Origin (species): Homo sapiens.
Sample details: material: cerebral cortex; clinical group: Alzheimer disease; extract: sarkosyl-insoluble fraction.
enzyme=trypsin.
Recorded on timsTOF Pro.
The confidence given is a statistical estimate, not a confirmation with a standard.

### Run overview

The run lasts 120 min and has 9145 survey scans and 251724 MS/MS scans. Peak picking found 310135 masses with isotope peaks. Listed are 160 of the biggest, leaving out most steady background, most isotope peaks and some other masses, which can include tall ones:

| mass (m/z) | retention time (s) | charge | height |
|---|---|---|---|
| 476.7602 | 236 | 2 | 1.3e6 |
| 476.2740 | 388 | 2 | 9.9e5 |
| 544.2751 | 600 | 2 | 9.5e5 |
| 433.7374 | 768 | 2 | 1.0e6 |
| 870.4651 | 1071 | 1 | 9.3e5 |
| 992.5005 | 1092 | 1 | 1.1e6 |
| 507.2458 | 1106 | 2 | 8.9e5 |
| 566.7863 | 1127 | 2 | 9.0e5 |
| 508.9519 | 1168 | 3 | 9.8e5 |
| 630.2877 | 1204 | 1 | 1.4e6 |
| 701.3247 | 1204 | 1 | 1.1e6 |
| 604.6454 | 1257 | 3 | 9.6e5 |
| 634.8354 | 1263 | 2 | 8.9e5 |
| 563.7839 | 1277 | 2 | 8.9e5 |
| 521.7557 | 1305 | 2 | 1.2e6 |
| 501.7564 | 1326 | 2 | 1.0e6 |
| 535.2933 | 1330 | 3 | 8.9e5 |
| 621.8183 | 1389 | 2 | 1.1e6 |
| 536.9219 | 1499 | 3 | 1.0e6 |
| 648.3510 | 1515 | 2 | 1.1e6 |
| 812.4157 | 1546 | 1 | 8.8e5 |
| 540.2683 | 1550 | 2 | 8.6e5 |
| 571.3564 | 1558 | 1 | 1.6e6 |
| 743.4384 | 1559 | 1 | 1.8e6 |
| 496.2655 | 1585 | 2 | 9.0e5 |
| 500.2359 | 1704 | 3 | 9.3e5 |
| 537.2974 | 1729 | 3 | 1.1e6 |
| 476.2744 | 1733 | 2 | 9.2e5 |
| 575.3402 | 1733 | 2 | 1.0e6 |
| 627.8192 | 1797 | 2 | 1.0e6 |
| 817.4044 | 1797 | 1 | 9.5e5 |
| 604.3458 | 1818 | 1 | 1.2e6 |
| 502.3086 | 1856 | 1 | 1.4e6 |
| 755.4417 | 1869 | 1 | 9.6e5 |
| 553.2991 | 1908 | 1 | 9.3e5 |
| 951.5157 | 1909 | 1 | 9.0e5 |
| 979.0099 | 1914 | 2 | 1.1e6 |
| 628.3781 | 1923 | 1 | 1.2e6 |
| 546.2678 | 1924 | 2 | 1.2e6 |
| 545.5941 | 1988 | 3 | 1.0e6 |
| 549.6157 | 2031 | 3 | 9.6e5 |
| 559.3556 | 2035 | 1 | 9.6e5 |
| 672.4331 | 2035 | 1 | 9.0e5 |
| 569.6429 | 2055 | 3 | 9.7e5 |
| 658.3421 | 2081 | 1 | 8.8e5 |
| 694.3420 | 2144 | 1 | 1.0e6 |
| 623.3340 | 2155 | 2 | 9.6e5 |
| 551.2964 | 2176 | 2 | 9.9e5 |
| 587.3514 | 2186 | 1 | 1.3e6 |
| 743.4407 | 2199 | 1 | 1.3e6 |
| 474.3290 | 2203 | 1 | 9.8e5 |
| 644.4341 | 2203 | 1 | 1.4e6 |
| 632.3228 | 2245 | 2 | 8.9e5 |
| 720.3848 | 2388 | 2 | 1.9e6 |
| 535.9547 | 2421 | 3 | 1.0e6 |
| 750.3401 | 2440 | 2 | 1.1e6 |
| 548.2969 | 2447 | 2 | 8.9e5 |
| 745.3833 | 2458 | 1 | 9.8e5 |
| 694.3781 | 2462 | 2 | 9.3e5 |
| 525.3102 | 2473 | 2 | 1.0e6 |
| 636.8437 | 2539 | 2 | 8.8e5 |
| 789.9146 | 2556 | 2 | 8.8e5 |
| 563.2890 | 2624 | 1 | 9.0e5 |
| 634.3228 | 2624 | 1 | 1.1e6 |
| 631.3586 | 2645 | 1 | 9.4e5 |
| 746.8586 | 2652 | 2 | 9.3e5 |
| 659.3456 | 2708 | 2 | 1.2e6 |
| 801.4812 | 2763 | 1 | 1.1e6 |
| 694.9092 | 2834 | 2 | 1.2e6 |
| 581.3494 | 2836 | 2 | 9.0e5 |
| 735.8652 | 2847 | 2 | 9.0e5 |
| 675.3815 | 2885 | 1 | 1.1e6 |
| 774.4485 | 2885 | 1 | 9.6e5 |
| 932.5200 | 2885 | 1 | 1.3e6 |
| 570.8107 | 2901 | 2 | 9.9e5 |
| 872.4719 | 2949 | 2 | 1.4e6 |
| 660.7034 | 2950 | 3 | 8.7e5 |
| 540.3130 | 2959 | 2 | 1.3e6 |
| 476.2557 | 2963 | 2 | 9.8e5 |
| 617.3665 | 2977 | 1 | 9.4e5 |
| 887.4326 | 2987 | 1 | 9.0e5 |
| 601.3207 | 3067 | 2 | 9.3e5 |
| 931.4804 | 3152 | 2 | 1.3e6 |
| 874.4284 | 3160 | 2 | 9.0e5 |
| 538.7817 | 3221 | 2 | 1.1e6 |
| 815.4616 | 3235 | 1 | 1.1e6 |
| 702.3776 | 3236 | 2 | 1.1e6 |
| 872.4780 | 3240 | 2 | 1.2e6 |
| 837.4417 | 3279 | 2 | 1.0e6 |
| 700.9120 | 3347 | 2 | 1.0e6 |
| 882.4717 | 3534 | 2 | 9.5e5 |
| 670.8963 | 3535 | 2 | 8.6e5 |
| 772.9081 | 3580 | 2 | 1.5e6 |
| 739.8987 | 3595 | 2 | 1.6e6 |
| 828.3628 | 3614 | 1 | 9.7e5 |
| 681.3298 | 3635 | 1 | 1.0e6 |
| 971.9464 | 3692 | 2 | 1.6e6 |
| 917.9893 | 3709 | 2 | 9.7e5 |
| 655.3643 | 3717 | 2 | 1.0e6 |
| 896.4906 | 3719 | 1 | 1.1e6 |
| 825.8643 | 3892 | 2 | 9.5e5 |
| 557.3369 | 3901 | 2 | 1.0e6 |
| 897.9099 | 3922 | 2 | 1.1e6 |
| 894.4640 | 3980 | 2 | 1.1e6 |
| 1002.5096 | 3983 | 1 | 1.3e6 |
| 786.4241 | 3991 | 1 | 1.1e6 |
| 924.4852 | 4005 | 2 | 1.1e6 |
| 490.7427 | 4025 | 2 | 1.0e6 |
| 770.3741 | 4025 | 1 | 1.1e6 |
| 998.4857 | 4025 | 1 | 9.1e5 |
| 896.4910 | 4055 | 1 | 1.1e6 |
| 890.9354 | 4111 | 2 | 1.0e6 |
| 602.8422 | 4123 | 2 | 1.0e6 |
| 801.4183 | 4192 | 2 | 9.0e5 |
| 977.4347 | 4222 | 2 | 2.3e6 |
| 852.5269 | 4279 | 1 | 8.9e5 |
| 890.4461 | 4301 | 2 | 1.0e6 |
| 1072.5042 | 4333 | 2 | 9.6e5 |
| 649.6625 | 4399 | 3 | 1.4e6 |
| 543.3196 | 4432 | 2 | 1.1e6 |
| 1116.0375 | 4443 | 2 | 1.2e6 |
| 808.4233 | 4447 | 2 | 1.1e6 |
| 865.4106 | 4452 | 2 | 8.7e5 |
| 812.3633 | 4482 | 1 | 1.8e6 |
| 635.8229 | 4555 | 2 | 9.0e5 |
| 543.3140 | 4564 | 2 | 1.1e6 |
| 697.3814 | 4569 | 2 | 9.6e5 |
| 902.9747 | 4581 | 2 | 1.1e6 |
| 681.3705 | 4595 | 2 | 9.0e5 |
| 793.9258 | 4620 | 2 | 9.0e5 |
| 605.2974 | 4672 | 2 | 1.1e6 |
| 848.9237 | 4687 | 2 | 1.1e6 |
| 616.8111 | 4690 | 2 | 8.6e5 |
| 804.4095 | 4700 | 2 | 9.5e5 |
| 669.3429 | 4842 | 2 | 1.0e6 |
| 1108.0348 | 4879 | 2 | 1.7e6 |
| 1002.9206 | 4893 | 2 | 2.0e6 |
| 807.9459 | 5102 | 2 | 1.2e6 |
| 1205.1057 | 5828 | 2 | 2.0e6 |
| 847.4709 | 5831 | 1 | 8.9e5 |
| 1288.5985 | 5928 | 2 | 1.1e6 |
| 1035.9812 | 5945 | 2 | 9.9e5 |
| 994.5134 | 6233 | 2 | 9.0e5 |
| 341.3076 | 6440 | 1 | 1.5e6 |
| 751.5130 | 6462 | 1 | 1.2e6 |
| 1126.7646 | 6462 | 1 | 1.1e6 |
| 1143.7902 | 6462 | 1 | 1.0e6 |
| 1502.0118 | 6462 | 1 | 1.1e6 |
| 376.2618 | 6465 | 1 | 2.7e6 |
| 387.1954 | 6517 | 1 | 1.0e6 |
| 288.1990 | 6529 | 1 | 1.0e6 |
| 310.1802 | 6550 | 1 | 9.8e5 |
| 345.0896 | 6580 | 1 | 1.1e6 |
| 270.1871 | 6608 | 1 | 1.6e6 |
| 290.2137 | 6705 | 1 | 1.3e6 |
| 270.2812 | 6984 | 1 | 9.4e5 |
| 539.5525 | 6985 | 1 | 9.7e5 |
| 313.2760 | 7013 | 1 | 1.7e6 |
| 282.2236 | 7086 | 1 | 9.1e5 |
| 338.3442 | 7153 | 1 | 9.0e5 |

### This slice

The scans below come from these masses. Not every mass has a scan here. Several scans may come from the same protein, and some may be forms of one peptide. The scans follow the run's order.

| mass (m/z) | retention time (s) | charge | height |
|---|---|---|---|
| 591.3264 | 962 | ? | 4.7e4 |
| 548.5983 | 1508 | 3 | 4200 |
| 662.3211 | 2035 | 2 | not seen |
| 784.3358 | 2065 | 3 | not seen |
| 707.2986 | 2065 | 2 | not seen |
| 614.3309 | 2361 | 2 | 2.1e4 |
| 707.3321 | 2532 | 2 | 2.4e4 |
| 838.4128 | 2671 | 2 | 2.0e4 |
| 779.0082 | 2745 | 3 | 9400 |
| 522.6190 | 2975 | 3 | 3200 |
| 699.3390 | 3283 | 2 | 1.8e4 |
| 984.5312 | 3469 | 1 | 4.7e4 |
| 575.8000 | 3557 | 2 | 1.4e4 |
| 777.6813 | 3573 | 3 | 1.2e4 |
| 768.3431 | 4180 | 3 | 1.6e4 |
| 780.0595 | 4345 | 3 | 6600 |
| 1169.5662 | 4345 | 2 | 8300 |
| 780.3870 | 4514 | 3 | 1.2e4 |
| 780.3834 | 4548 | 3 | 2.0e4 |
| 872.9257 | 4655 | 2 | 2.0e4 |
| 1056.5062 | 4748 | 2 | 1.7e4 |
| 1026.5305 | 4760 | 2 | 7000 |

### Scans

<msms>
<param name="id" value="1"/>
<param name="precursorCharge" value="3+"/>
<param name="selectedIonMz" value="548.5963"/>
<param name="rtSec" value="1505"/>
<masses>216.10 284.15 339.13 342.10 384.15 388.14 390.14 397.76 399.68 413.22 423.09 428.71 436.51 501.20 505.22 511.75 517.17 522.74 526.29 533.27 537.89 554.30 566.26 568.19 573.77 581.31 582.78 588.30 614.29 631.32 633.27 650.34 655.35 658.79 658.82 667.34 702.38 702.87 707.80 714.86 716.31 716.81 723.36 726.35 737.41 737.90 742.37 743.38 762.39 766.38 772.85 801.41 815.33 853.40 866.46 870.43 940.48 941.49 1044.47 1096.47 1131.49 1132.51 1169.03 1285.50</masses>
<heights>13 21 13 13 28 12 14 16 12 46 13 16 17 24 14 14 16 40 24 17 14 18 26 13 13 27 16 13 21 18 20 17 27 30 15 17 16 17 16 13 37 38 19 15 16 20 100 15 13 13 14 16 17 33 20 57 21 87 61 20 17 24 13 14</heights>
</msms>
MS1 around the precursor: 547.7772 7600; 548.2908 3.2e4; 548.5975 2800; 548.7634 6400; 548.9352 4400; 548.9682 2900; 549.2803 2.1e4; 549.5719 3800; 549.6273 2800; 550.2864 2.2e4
Interpretation: VLDANSC[+71.0371]QSELHEK, confident, 99%
Source protein: Serine/threonine-protein kinase MARK2 (MARK2, Q7KZI7)
Marked peaks: 388.14 -> internal-DANS; 390.14 -> internal-SC[+71.0371]Q; 413.22 -> y3; 522.74 -> y8^2; 526.29 -> y4; 566.26 -> y9^2; 655.35 -> y5; 658.79 -> y11^2; 707.80 -> y12-NH3^2; 716.31 -> y12^2; 716.81 -> y12^2+i; 742.37 -> y6; 772.85 -> y13^2; 853.40 -> y7-NH3; 870.43 -> y7; 1044.47 -> y8; 1131.49 -> y9

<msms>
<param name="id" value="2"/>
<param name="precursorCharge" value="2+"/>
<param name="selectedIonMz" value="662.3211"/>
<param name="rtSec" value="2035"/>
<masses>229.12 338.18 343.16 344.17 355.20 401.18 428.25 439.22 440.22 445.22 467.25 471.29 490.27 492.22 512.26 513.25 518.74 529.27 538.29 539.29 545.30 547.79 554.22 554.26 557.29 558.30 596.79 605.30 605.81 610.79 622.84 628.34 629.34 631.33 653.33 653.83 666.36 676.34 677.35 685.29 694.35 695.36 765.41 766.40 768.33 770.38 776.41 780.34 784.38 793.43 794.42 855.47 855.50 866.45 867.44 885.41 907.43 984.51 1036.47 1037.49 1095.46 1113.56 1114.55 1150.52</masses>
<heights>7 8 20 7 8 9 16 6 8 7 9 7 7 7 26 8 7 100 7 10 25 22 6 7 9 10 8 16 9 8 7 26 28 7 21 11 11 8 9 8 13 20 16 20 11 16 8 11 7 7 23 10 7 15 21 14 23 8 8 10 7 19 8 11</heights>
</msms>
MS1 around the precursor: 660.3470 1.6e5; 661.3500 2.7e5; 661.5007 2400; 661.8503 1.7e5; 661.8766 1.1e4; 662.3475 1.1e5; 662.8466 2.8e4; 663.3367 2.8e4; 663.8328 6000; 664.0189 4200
Interpretation: STVEHMTVYEK, fairly confident, 90%
Source protein: Glycerophosphocholine cholinephosphodiesterase ENPP6 (ENPP6, Q6UWR7)
Marked peaks: 439.22 -> y3; 445.22 -> y7-H2O^2; 518.74 -> y8^2; 538.29 -> y4; 554.26 -> b5; 685.29 -> b6; 768.33 -> b7-H2O; 770.38 -> y6; 885.41 -> b8; 907.43 -> y7; 1036.47 -> y8

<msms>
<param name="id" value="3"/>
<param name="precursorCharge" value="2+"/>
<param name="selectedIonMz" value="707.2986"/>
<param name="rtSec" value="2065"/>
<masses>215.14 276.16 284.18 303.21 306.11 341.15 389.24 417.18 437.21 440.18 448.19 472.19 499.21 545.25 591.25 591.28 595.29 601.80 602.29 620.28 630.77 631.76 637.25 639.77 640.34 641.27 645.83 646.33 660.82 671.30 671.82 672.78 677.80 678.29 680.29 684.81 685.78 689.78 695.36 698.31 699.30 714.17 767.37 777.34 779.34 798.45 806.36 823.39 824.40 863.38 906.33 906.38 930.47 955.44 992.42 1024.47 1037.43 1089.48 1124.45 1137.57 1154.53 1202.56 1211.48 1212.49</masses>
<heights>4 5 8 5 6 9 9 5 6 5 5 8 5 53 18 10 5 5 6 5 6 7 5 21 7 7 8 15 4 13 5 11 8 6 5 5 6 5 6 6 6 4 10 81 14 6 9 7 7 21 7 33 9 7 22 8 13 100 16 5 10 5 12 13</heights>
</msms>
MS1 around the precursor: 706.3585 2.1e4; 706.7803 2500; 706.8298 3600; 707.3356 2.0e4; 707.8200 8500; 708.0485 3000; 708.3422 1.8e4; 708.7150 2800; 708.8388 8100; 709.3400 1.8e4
Interpretation: TTSSMEPNEMMR, confident, 99%
Source protein: Serine/threonine-protein kinase MARK2 (MARK2, Q7KZI7)
Marked peaks: 306.11 -> internal-SSM; 472.19 -> internal-MEPN; 637.25 -> b6; 680.29 -> y5; 777.34 -> y6; 906.38 -> y7; 1037.43 -> y8; 1124.45 -> y9; 1211.48 -> y10; 1212.49 -> y10+i

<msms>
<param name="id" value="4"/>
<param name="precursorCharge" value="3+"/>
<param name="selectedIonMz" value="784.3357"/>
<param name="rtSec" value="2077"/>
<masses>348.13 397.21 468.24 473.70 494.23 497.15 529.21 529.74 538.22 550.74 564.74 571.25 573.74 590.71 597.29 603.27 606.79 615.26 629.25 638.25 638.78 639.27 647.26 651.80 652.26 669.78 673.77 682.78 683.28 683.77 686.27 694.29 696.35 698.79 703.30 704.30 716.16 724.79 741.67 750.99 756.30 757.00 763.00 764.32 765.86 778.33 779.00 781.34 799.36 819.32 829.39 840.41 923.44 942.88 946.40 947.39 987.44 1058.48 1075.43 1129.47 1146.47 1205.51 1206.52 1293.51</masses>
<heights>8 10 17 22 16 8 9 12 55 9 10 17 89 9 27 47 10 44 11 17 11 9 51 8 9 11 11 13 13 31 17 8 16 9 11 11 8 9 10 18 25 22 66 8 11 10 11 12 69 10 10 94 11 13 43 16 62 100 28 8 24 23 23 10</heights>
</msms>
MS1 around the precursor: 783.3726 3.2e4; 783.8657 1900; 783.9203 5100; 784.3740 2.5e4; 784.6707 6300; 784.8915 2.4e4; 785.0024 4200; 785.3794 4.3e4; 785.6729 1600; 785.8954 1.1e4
Interpretation: ASSHSTDLM[+15.9949]EAMAM[+31.9898]GSVEASYK, tentative, 55% / ASSHSTDLM[+15.9949]EAM[+31.9898]AMGSVEASYK, doubtful, 30%
Source protein: Isoform M1 of Pyruvate kinase PKM (PKM, P14618-2)
Marked peaks for the first candidate: 397.21 -> y3; 468.24 -> y4; 473.70 -> b9^2; 529.21 -> b10-H2O^2; 538.22 -> b10^2; 564.74 -> b11-H2O^2; 571.25 -> b6; 573.74 -> b11^2; 597.29 -> y5; 603.27 -> y11^2; 638.78 -> y12^2; 639.27 -> b12^2; 686.27 -> b7; 694.29 -> y13-H2O^2; 696.35 -> y6; 703.30 -> y13^2; 756.30 -> b14^2; 763.00 -> precursor-CH4SO^3; 778.33 -> precursor-H2O^3; 781.34 -> b8-H2O; 799.36 -> b8; 819.32 -> b16-H2O^2; 840.41 -> y8; 946.40 -> b9; 1075.43 -> b10; 1146.47 -> b11; 1205.51 -> y11; 1206.52 -> y11+i

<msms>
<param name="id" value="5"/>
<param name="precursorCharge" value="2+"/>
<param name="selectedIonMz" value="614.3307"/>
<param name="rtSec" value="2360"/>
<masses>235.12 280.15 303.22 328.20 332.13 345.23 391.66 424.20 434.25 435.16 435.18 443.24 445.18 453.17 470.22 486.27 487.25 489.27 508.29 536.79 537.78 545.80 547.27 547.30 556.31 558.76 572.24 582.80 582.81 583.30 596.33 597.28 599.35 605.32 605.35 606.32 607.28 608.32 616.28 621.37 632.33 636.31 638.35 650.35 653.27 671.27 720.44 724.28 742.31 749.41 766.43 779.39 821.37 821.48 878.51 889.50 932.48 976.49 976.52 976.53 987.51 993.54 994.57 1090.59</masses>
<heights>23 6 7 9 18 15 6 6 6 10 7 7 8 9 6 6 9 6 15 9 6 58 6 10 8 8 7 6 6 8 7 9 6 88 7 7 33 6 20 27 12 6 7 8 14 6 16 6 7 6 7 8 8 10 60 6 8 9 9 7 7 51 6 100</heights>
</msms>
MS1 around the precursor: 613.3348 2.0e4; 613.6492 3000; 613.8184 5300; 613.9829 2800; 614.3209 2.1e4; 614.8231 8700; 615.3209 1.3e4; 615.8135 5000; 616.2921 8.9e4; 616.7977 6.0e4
Interpretation: HPDGTVLYGLR, confident, 99%
Source protein: Gamma-aminobutyric acid receptor subunit beta-1 (GABRB1, P18505) (or a close relative)
Marked peaks: 235.12 -> b2; 328.20 -> y3-NH3; 332.13 -> b3-H2O; 345.23 -> y3; 508.29 -> y4; 536.79 -> y10-H2O^2; 545.80 -> y10^2; 583.30 -> internal-PDGTVL; 605.32 -> precursor-H2O^2; 607.28 -> b6; 621.37 -> y5; 720.44 -> y6; 821.48 -> y7; 878.51 -> y8; 976.52 -> y9-NH3; 993.54 -> y9; 1090.59 -> y10

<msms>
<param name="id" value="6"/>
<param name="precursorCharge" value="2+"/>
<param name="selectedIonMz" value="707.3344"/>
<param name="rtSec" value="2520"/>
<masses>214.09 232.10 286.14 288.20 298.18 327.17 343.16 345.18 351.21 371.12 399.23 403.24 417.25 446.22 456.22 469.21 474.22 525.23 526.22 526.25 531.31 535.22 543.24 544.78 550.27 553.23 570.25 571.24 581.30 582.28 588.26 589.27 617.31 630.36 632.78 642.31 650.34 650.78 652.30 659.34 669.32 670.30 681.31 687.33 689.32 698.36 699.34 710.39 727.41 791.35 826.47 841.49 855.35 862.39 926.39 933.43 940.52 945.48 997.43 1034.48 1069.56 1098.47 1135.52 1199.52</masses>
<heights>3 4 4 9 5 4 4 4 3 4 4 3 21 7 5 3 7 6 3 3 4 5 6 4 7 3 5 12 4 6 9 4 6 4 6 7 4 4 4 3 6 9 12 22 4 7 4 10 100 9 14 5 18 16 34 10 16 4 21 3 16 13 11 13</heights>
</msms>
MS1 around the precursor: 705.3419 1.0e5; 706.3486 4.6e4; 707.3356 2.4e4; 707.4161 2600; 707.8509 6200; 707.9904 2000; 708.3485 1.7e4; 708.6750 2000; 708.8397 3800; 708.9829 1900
Interpretation: ITTTAAC[+71.0371]MM[+15.9949]DLR, fairly confident, 95%
Source protein: Gamma-aminobutyric acid receptor subunit beta-1 (GABRB1, P18505) (or a close relative)
Marked peaks: 288.20 -> y2; 550.27 -> y4; 650.78 -> y11^2; 681.31 -> y5; 791.35 -> y6-CH4SO; 855.35 -> y6; 862.39 -> y7-CH4SO; 926.39 -> y7; 933.43 -> y8-CH4SO; 997.43 -> y8; 1034.48 -> y9-CH4SO; 1098.47 -> y9; 1135.52 -> y10-CH4SO; 1199.52 -> y10
Likely interfering peptide: SGSLENVPNVGVNK, charge 2, m/z 707.37; its peaks: 345.18 -> b4; 417.25 -> y4; 474.22 -> b5; 588.26 -> b6; 687.33 -> b7; 727.41 -> y7; 826.47 -> y8; 940.52 -> y9; 1069.56 -> y10

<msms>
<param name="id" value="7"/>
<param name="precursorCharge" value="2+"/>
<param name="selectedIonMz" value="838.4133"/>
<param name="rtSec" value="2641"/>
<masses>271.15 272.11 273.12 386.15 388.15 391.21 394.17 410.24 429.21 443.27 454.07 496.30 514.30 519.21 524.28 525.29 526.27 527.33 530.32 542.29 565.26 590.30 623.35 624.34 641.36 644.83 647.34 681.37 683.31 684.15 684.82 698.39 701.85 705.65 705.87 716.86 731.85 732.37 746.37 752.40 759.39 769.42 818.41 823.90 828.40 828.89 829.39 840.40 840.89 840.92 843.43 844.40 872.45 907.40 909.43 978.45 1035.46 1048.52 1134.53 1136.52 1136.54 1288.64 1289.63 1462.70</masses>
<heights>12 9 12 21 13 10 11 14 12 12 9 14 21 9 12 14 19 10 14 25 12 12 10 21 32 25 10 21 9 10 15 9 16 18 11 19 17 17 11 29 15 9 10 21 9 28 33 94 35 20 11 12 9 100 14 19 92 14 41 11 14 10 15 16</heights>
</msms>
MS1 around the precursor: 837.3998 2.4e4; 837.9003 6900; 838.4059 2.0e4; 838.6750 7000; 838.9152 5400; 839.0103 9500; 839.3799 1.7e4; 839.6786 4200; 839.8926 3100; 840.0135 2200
Interpretation: NVGTGLVGAPAC[+71.0371]GDVM[+15.9949]K, fairly confident, 90%
Source protein: Iron-sulfur cluster assembly enzyme ISCU (ISCU, Q9H1K1)
Marked peaks: 429.21 -> b5; 514.30 -> a6; 524.28 -> b6-H2O; 542.29 -> b6; 565.26 -> y5; 623.35 -> b7-H2O; 624.34 -> b7-NH3; 641.36 -> b7; 681.37 -> b8-NH3; 698.39 -> b8; 731.85 -> y15^2; 752.40 -> b9-NH3; 769.42 -> b9; 829.39 -> precursor-H2O^2; 907.40 -> y8; 978.45 -> y9; 1035.46 -> y10; 1134.53 -> y11; 1462.70 -> y15

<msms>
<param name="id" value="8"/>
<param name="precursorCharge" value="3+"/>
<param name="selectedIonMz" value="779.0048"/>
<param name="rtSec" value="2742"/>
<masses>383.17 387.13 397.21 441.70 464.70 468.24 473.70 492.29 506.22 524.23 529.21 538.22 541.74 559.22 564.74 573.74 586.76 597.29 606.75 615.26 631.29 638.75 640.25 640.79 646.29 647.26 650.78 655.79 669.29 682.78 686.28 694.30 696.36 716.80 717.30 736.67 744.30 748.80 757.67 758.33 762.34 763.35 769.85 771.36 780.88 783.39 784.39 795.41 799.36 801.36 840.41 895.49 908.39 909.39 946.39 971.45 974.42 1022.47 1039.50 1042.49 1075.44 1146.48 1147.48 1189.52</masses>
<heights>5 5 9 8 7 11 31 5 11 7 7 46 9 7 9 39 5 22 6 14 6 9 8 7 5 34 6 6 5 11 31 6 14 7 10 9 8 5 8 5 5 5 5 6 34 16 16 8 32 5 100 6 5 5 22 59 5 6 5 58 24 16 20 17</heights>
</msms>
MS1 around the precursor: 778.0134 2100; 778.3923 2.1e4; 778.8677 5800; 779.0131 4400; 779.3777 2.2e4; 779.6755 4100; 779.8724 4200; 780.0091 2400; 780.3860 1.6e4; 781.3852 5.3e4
Interpretation: ASSHSTDLM[+15.9949]EAM[+15.9949]AMGSVEASYK, confident, 99%
Source protein: Isoform M1 of Pyruvate kinase PKM (PKM, P14618-2)
Marked peaks: 383.17 -> b4; 397.21 -> y3; 468.24 -> y4; 473.70 -> b9^2; 529.21 -> b10-H2O^2; 538.22 -> b10^2; 564.74 -> b11-H2O^2; 573.74 -> b11^2; 586.76 -> y11-NH3^2; 597.29 -> y5; 647.26 -> b12^2; 682.78 -> b13^2; 686.28 -> b7; 696.36 -> y6; 757.67 -> precursor-CH4SO^3; 771.36 -> a8; 783.39 -> y7; 784.39 -> y7+i; 799.36 -> b8; 840.41 -> y8; 946.39 -> b9; 971.45 -> y9; 1042.49 -> y10; 1075.44 -> b10; 1146.48 -> b11; 1147.48 -> b11+i; 1189.52 -> y11

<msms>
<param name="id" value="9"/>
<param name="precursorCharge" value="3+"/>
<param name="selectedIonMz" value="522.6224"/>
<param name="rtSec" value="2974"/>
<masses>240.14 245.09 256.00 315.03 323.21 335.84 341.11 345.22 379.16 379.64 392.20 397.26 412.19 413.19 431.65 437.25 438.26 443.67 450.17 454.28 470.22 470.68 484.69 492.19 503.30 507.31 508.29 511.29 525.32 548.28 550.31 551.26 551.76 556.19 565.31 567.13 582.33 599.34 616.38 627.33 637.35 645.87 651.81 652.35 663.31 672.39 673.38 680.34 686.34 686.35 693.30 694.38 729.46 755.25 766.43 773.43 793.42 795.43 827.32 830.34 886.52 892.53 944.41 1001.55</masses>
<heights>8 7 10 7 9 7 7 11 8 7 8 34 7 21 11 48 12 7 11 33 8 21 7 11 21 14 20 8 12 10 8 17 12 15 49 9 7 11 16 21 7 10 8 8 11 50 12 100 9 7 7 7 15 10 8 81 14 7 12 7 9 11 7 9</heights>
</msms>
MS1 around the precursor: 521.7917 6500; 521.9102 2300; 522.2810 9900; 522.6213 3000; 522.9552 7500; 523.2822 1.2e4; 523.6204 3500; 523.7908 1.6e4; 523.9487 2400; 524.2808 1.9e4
Interpretation: QVLNQD[-18.0106]LTFQHIK, doubtful, 25%
Source protein: Lysophospholipase-like protein 1 (LYPLAL1, Q5VWZ2), if the peptide is right
Marked peaks: 323.21 -> b3-H2O; 397.26 -> y3; 437.25 -> b4-H2O; 507.31 -> y4-H2O; 508.29 -> y4-NH3; 525.32 -> y4; 565.31 -> b5-H2O; 652.35 -> a6; 663.31 -> b6-NH3; 672.39 -> y5; 680.34 -> b6; 773.43 -> y6; 793.42 -> b7; 886.52 -> y7

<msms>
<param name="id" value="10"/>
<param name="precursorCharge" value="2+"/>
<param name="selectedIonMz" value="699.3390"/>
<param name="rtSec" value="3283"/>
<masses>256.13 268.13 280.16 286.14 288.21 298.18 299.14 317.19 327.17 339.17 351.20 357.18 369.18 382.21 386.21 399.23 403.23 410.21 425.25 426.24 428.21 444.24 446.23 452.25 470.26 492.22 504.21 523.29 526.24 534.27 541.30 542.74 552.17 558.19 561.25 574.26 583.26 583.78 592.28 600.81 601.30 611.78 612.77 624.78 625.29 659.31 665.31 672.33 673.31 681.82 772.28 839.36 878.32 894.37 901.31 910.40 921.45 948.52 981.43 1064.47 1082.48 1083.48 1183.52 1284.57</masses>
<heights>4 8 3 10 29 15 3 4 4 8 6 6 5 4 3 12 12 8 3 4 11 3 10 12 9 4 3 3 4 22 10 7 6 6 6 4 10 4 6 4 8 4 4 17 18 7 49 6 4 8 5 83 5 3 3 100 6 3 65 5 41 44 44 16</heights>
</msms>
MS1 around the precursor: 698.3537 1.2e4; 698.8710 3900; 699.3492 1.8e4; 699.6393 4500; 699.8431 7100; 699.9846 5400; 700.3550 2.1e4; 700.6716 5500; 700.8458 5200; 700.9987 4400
Compared with scan 6, this peptide measures about 15.99 Da lighter. Shared peaks include scan 6's y2. Moved by the same mass: that scan's y4 to 534.27, y5 to 665.31, y6 to 839.36, y7 to 910.40, y8 to 981.43.
Interpretation: ITTTAAC[+71.0371]MMDLR, confident, 99%
Source protein: Gamma-aminobutyric acid receptor subunit beta-1 (GABRB1, P18505) (or a close relative)
Marked peaks: 288.21 -> y2; 298.18 -> b3-H2O; 386.21 -> y3-NH3; 399.23 -> b4-H2O; 403.23 -> y3; 470.26 -> b5-H2O; 534.27 -> y4; 541.30 -> b6-H2O; 583.26 -> y10-H2O^2; 665.31 -> y5; 839.36 -> y6; 910.40 -> y7; 981.43 -> y8; 1064.47 -> y9-H2O; 1082.48 -> y9; 1083.48 -> y9+i; 1183.52 -> y10; 1284.57 -> y11

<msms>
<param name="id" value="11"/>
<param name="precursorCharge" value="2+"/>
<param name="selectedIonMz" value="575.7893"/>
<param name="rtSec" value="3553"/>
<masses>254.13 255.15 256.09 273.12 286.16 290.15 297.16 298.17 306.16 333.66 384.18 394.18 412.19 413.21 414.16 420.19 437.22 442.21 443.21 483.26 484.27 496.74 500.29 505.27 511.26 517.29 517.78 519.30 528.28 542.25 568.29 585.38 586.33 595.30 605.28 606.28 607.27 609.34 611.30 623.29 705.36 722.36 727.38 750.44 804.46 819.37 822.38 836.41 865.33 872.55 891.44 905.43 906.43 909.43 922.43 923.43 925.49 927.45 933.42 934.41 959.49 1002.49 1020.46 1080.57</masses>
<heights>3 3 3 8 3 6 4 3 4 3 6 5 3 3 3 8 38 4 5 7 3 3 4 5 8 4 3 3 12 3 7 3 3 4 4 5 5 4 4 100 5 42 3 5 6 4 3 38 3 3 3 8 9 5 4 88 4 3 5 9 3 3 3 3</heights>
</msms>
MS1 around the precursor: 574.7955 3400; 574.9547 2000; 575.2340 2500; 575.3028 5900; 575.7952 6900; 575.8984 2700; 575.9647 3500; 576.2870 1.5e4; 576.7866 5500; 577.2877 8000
Interpretation: GGISNVWFDR, confident, 99%
Source protein: Lysophospholipase-like protein 1 (LYPLAL1, Q5VWZ2)
Marked peaks: 273.12 -> y2-NH3; 286.16 -> internal-VW; 290.15 -> y2; 297.16 -> b4-H2O; 412.19 -> b5-NH3; 420.19 -> y3-NH3; 437.22 -> y3; 500.29 -> a6; 511.26 -> b6-NH3; 528.28 -> b6; 605.28 -> y4-H2O; 606.28 -> y4-NH3; 623.29 -> y4; 722.36 -> y5; 819.37 -> y6-NH3; 836.41 -> y6; 905.43 -> y7-H2O; 923.43 -> y7

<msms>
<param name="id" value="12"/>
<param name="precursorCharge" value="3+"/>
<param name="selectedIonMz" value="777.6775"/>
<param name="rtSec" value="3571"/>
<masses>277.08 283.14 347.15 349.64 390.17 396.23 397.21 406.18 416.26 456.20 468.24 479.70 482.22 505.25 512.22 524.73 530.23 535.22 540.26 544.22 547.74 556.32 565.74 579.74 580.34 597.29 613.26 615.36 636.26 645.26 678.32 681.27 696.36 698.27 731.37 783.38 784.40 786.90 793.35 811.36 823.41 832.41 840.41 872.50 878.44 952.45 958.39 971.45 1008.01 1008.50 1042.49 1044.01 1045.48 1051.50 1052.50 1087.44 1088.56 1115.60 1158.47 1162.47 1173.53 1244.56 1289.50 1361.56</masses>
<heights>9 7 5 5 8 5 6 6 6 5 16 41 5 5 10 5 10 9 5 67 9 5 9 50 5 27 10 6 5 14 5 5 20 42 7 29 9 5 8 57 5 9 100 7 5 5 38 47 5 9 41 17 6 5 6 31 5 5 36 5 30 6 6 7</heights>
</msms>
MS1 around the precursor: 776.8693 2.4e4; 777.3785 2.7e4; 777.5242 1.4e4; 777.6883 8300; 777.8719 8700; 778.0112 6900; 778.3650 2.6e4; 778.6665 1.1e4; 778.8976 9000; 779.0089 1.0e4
Interpretation: AS[+27.9949]SHSTDLMEAMAMGSVEASYK, doubtful, 20% / ASS[+27.9949]HSTDLMEAMAMGSVEASYK, doubtful, 20% / ASSHS[+27.9949]TDLMEAMAMGSVEASYK, doubtful, 20% / ASSHST[+27.9949]DLMEAMAMGSVEASYK, doubtful, 10%
Source protein: Isoform M1 of Pyruvate kinase PKM (PKM, P14618-2), if the peptide is right
Marked peaks for the first candidate: 397.21 -> y3; 468.24 -> y4; 479.70 -> b9^2; 535.22 -> b10-H2O^2; 544.22 -> b10^2; 579.74 -> b11^2; 597.29 -> y5; 636.26 -> b12-H2O^2; 645.26 -> b12^2; 696.36 -> y6; 783.38 -> y7; 840.41 -> y8; 958.39 -> b9; 971.45 -> y9; 1042.49 -> y10; 1087.44 -> b10; 1158.47 -> b11; 1173.53 -> y11; 1244.56 -> y12; 1289.50 -> b12

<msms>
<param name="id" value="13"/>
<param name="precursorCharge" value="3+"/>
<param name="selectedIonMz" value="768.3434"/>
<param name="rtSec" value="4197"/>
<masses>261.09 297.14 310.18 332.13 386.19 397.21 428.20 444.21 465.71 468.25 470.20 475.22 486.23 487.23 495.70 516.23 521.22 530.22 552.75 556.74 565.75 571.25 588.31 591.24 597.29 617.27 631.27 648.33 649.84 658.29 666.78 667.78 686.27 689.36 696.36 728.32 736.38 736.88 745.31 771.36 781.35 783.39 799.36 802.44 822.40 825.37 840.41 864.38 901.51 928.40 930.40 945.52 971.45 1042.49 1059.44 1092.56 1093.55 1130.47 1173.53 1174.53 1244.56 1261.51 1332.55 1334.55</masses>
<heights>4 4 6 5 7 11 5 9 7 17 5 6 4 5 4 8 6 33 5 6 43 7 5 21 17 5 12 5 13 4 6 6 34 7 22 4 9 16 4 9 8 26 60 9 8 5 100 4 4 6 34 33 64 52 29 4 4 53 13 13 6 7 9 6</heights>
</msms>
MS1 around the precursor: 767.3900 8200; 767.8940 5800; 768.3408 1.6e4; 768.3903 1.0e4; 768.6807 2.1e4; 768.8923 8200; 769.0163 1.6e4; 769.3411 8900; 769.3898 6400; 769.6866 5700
Relative to scan 8, this peptide measures about 31.98 Da lighter. Recurring here: that scan's y3, y4, y5, y6, y7, y8, y9 and y10. Moved by the same mass, divided by the ion's charge: scan 8's b12^2 to 631.27, b13^2 to 666.78.
Interpretation: ASSHSTDLMEAMAMGSVEASYK, confident, 99%
Source protein: Isoform M1 of Pyruvate kinase PKM (PKM, P14618-2)
Marked peaks: 261.09 -> internal-ME; 310.18 -> y2; 332.13 -> internal-MEA; 397.21 -> y3; 465.71 -> b9^2; 468.25 -> y4; 470.20 -> b5; 486.23 -> y9^2; 521.22 -> b10-H2O^2; 530.22 -> b10^2; 556.74 -> b11-H2O^2; 565.75 -> b11^2; 571.25 -> b6; 597.29 -> y5; 631.27 -> b12^2; 666.78 -> b13^2; 686.27 -> b7; 696.36 -> y6; 771.36 -> a8; 781.35 -> b8-H2O; 783.39 -> y7; 799.36 -> b8; 822.40 -> y8-H2O; 840.41 -> y8; 930.40 -> b9; 971.45 -> y9; 1042.49 -> y10; 1059.44 -> b10; 1130.47 -> b11; 1173.53 -> y11; 1174.53 -> y11+i; 1244.56 -> y12; 1261.51 -> b12; 1332.55 -> b13

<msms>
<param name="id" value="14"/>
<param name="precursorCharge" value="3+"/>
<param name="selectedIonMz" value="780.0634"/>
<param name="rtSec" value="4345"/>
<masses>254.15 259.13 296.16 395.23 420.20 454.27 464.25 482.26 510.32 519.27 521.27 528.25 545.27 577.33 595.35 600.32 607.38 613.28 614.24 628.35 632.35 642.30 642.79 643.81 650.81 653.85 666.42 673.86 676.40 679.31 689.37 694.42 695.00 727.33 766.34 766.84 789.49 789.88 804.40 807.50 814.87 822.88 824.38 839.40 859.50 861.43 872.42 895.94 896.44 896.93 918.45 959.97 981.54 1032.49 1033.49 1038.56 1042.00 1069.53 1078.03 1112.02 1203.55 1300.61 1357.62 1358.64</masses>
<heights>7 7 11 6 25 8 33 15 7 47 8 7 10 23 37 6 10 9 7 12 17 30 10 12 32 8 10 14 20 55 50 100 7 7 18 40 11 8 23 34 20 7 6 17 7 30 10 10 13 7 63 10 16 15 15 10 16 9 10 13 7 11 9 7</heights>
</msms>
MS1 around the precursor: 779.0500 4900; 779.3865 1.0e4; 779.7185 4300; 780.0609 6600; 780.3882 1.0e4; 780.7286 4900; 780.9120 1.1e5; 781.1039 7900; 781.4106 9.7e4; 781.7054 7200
Interpretation: SPPTVLVIC[+71.0371]GPGNNGGDGLVC[+71.0371]AR, confident, 99%
Source protein: NAD(P)H-hydrate epimerase (NAXE, Q8NCW5)
Marked peaks: 254.15 -> a3; 296.16 -> internal-PPT; 395.23 -> internal-PPTV; 420.20 -> y3; 454.27 -> a5; 464.25 -> b5-H2O; 482.26 -> b5; 519.27 -> y4; 577.33 -> b6-H2O; 595.35 -> b6; 607.38 -> internal-PPTVLV; 632.35 -> y5; 642.30 -> y13-NH3^2; 650.81 -> y13^2; 676.40 -> b7-H2O; 679.31 -> y14^2; 689.37 -> y6; 694.42 -> b7; 766.34 -> y15^2; 789.49 -> b8-H2O; 804.40 -> y7; 807.50 -> b8; 822.88 -> y16^2; 861.43 -> y8; 872.42 -> y17^2; 918.45 -> y9; 981.54 -> b9; 1032.49 -> y10; 1033.49 -> y10+i; 1038.56 -> b10; 1203.55 -> y12; 1300.61 -> y13; 1357.62 -> y14

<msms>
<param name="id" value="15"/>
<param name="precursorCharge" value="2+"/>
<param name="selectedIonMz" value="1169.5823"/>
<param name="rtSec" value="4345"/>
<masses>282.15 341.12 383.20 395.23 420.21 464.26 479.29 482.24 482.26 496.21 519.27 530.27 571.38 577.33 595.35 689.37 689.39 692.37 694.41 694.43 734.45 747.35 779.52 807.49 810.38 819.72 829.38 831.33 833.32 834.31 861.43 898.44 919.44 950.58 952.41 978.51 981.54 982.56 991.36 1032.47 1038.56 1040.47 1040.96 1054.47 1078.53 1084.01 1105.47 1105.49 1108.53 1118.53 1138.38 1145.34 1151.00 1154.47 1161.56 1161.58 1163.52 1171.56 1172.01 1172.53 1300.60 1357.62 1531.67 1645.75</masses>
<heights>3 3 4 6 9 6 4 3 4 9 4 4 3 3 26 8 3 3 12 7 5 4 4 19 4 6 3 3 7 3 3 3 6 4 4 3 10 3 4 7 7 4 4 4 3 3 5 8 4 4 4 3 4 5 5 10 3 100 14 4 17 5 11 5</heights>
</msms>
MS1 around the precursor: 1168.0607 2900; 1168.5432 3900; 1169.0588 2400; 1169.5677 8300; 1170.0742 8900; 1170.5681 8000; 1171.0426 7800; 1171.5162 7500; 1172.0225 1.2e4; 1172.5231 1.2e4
Same neutral mass as scan 14, at another charge and at about the same time. Shared peaks include scan 14's b10, y3, y4, y6, y8, y10, y13 and y14.
Interpretation: SPPTVLVIC[+71.0371]GPGNNGGDGLVC[+71.0371]AR, confident, 99%
Source protein: NAD(P)H-hydrate epimerase (NAXE, Q8NCW5)
Marked peaks: 383.20 -> b4; 395.23 -> internal-PPTV; 420.21 -> y3; 464.26 -> b5-H2O; 482.26 -> b5; 519.27 -> y4; 577.33 -> b6-H2O; 595.35 -> b6; 689.37 -> y6; 694.41 -> b7; 807.49 -> b8; 861.43 -> y8; 978.51 -> y19^2; 981.54 -> b9; 1032.47 -> y10; 1038.56 -> b10; 1300.60 -> y13; 1357.62 -> y14; 1531.67 -> y15

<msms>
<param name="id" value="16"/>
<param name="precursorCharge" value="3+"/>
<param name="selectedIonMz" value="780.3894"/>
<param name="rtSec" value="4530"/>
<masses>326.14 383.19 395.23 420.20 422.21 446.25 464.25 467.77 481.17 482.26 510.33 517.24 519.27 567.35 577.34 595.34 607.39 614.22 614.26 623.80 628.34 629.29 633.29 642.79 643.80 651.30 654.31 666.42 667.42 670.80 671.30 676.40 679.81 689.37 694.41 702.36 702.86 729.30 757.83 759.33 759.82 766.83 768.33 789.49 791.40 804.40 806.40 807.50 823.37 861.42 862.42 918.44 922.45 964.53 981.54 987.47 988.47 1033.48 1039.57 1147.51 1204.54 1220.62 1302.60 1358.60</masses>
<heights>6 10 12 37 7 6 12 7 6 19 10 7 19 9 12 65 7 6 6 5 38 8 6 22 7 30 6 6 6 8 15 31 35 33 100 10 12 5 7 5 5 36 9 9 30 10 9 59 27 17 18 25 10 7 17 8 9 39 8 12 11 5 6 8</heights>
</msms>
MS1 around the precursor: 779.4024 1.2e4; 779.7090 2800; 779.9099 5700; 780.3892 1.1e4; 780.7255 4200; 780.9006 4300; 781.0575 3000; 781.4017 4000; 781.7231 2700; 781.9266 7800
Compared with scan 14, this peptide measures about 0.98 Da heavier. Shared peaks include scan 14's b8, b9, y3, y4, y6, y7, y8 and y9. Moved by the same mass, divided by the ion's charge: scan 14's y10 to 1033.48, y12 to 1204.54, y13^2 to 651.30, y14 to 1358.60, y14^2 to 679.81.
Interpretation: SPPTVLVIC[+71.0371]GPGNN[+0.9840]GGDGLVC[+71.0371]AR, confident, 98%
Source protein: NAD(P)H-hydrate epimerase (NAXE, Q8NCW5)
Marked peaks: 326.14 -> internal-GPGN; 383.19 -> b4; 420.20 -> y3; 422.21 -> y8-H2O^2; 464.25 -> b5-H2O; 482.26 -> b5; 510.33 -> internal-PTVLV; 517.24 -> y10^2; 519.27 -> y4; 567.35 -> a6; 577.34 -> b6-H2O; 595.34 -> b6; 642.79 -> y13-NH3^2; 651.30 -> y13^2; 666.42 -> a7; 670.80 -> y14-H2O^2; 671.30 -> y14-NH3^2; 676.40 -> b7-H2O; 679.81 -> y14^2; 689.37 -> y6; 694.41 -> b7; 757.83 -> y15-H2O^2; 766.83 -> y15^2; 789.49 -> b8-H2O; 804.40 -> y7; 807.50 -> b8; 823.37 -> y16^2; 861.42 -> y8; 862.42 -> y8+i; 918.44 -> y9; 981.54 -> b9; 1033.48 -> y10; 1147.51 -> y11; 1204.54 -> y12; 1358.60 -> y14

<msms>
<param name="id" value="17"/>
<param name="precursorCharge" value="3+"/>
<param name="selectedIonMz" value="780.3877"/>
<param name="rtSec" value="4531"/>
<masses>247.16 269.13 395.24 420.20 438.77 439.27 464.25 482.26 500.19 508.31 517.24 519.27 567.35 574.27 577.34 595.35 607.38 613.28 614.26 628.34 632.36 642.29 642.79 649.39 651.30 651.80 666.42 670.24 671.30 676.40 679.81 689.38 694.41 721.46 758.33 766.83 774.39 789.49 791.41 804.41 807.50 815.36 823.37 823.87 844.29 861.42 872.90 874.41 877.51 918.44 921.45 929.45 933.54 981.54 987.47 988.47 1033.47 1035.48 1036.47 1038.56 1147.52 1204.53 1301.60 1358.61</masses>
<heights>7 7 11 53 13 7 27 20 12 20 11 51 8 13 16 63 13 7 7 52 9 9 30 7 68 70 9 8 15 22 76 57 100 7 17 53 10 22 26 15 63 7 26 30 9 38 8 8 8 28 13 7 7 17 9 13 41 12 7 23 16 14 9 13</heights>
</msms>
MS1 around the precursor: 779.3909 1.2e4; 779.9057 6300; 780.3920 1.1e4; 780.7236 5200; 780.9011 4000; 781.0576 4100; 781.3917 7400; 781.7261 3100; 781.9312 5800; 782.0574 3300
Same precursor as scan 16 and at about the same time. The peaks in common include scan 16's y10^2, y11, y12, y13^2, y14, y14^2, y15^2 and y16^2.
Interpretation: SPPTVLVIC[+71.0371]GPGNN[+0.9840]GGDGLVC[+71.0371]AR, confident, 98%
Source protein: NAD(P)H-hydrate epimerase (NAXE, Q8NCW5)
Marked peaks: 269.13 -> internal-PGN; 420.20 -> y3; 464.25 -> b5-H2O; 482.26 -> b5; 508.31 -> internal-PPTVL; 517.24 -> y10^2; 519.27 -> y4; 567.35 -> a6; 574.27 -> y11^2; 577.34 -> b6-H2O; 595.35 -> b6; 607.38 -> internal-PPTVLV; 632.36 -> y5; 642.29 -> y13-H2O^2; 642.79 -> y13-NH3^2; 651.30 -> y13^2; 651.80 -> y13^2+i; 666.42 -> a7; 671.30 -> y14-NH3^2; 676.40 -> b7-H2O; 679.81 -> y14^2; 689.38 -> y6; 694.41 -> b7; 758.33 -> y15-NH3^2; 766.83 -> y15^2; 774.39 -> precursor-H2O^3; 789.49 -> b8-H2O; 804.41 -> y7; 807.50 -> b8; 823.37 -> y16^2; 823.87 -> y16^2+i; 861.42 -> y8; 872.90 -> y17^2; 918.44 -> y9; 929.45 -> y18^2; 981.54 -> b9; 1033.47 -> y10; 1038.56 -> b10; 1147.52 -> y11; 1204.53 -> y12; 1301.60 -> y13; 1358.61 -> y14

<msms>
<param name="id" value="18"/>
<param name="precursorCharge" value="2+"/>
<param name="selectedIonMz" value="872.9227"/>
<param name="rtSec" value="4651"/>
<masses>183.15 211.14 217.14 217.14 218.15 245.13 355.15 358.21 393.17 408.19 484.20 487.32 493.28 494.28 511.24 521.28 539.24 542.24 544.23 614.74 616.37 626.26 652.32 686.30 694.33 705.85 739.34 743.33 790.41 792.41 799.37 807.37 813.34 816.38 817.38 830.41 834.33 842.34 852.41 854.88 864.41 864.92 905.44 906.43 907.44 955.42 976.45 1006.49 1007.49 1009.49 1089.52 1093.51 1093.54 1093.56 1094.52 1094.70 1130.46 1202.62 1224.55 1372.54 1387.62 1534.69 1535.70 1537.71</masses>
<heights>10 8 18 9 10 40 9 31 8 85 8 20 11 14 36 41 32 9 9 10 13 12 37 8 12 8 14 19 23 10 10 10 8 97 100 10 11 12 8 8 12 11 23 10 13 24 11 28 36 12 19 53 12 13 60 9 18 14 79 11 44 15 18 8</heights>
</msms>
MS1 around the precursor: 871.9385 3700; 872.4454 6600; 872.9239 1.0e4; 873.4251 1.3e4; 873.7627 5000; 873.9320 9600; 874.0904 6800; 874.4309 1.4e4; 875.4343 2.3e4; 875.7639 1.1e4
Interpretation: IPFYMSTDC[+71.0371]ENLLK, confident, 99%
Source protein: Serine/threonine-protein kinase MARK2 (MARK2, Q7KZI7) (or a close relative)
Marked peaks: 183.15 -> a2; 211.14 -> b2; 358.21 -> b3; 408.19 -> internal-PFY; 487.32 -> y4; 521.28 -> b4; 616.37 -> y5; 626.26 -> internal-PFYMS; 652.32 -> b5; 739.34 -> b6; 790.41 -> y6; 807.37 -> y13-H2O^2; 816.38 -> y13^2; 864.41 -> precursor-NH3^2; 905.44 -> y7; 955.42 -> b8; 1006.49 -> y8; 1093.51 -> y9; 1094.52 -> y9+i; 1224.55 -> y10; 1372.54 -> b11; 1387.62 -> y11; 1534.69 -> y12; 1535.70 -> y12+i

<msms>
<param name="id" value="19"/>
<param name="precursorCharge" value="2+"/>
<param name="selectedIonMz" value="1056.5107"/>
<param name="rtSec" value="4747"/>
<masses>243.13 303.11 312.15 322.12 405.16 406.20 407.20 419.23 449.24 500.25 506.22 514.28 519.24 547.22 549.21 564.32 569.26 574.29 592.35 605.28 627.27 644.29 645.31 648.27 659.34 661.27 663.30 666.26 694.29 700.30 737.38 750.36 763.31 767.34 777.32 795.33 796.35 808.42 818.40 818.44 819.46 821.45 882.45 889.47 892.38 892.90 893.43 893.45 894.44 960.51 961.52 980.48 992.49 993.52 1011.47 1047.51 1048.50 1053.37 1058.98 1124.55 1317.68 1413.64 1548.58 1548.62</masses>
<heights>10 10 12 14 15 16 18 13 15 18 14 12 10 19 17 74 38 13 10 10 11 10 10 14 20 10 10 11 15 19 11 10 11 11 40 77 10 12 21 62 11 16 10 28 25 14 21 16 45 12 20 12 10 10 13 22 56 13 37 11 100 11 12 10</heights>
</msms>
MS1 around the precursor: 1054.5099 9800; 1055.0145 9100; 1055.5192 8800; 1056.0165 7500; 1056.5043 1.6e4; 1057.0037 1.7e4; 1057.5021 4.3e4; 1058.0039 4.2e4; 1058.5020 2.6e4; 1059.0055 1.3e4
Interpretation: LDTFC[+71.0371]GSPPYAAPELFQGK, fairly confident, 90%
Source protein: Serine/threonine-protein kinase MARK2 (MARK2, Q7KZI7) (or a close relative)
Marked peaks: 312.15 -> b3-H2O; 500.25 -> internal-PPYAA; 592.35 -> y5; 659.34 -> y12^2; 767.34 -> a7; 777.32 -> b7-H2O; 795.33 -> b7; 818.40 -> y15^2; 818.44 -> y7; 889.47 -> y8; 892.38 -> b8; 960.51 -> y9; 1047.51 -> precursor-H2O^2; 1317.68 -> y12

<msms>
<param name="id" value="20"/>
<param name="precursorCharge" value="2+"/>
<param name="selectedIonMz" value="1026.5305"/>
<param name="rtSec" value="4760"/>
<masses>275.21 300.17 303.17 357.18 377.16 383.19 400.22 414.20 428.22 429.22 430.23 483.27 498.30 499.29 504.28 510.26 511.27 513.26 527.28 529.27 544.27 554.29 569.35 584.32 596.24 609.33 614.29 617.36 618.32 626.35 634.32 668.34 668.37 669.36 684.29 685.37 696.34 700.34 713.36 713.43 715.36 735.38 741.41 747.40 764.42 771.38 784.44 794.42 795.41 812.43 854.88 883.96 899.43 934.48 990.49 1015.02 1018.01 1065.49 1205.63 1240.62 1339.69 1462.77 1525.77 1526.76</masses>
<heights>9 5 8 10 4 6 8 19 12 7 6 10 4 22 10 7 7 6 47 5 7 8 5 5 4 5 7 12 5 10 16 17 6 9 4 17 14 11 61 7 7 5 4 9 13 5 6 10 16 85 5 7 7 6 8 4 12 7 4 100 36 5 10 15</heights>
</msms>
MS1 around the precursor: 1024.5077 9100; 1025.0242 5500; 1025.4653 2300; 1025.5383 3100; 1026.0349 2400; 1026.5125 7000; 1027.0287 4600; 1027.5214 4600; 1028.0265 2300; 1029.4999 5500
Interpretation: VADQLWVPDTYFLNDKK, confident, 99%
Source protein: Gamma-aminobutyric acid receptor subunit beta-1 (GABRB1, P18505) (or a close relative)
Marked peaks: 275.21 -> y2; 300.17 -> internal-LW; 357.18 -> internal-DQL; 414.20 -> b4; 499.29 -> a5; 504.28 -> y4; 510.26 -> b5-NH3; 527.28 -> b5; 617.36 -> y5; 685.37 -> a6; 696.34 -> b6-NH3; 713.36 -> b6; 747.40 -> y6-NH3; 794.42 -> b7-H2O; 795.41 -> b7-NH3; 812.43 -> b7; 883.96 -> y14^2; 1018.01 -> precursor-NH3^2; 1240.62 -> y10; 1339.69 -> y11; 1525.77 -> y12

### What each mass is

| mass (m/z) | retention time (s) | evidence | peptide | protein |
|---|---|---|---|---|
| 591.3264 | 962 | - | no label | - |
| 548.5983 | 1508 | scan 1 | VLDANSC[+71.0371]QSELHEK | MARK2 |
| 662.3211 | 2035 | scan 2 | STVEHMTVYEK | ENPP6 |
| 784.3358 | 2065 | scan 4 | ASSHSTDLM[+15.9949]EAMAM[+31.9898]GSVEASYK (site uncertain) | PKM |
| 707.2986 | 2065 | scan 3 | TTSSMEPNEMMR | MARK2 |
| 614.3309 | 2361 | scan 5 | HPDGTVLYGLR | GABRB1 (or a close relative) |
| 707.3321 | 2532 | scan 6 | ITTTAAC[+71.0371]MM[+15.9949]DLR | GABRB1 (or a close relative) |
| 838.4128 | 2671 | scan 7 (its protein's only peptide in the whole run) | NVGTGLVGAPAC[+71.0371]GDVM[+15.9949]K | ISCU (rests on one peptide) |
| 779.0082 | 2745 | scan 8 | ASSHSTDLM[+15.9949]EAM[+15.9949]AMGSVEASYK | PKM |
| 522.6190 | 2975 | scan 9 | QVLNQD[-18.0106]LTFQHIK (only a guess) | LYPLAL1, if the peptide is right |
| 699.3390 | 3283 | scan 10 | ITTTAAC[+71.0371]MMDLR | GABRB1 (or a close relative) |
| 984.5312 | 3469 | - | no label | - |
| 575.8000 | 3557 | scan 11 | GGISNVWFDR | LYPLAL1 |
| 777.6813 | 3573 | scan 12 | AS[+27.9949]SHSTDLMEAMAMGSVEASYK (only a guess) | PKM, if the peptide is right |
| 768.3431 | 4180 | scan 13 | ASSHSTDLMEAMAMGSVEASYK | PKM |
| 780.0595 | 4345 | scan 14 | SPPTVLVIC[+71.0371]GPGNNGGDGLVC[+71.0371]AR | NAXE |
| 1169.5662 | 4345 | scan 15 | SPPTVLVIC[+71.0371]GPGNNGGDGLVC[+71.0371]AR | NAXE |
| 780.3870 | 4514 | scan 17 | SPPTVLVIC[+71.0371]GPGNN[+0.9840]GGDGLVC[+71.0371]AR | NAXE |
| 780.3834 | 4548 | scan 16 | SPPTVLVIC[+71.0371]GPGNN[+0.9840]GGDGLVC[+71.0371]AR | NAXE |
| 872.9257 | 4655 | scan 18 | IPFYMSTDC[+71.0371]ENLLK | MARK2 (or a close relative) |
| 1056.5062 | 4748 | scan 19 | LDTFC[+71.0371]GSPPYAAPELFQGK | MARK2 (or a close relative) |
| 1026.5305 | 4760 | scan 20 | VADQLWVPDTYFLNDKK | GABRB1 (or a close relative) |

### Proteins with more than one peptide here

- Scans 1, 3, 18 and 19: 4 peptides of Serine/threonine-protein kinase MARK2 (MARK2, Q7KZI7). These scans cover residues 206-224, 269-282, 701-712 and 717-730 of its 788 residues. 2 of the peptides could also come from a close relative.
- Scans 5, 6, 10 and 20: 3 peptides of Gamma-aminobutyric acid receptor subunit beta-1 (GABRB1, P18505). These scans cover residues 112-128 and 144-166 of its 474 residues. Each could also come from a close relative.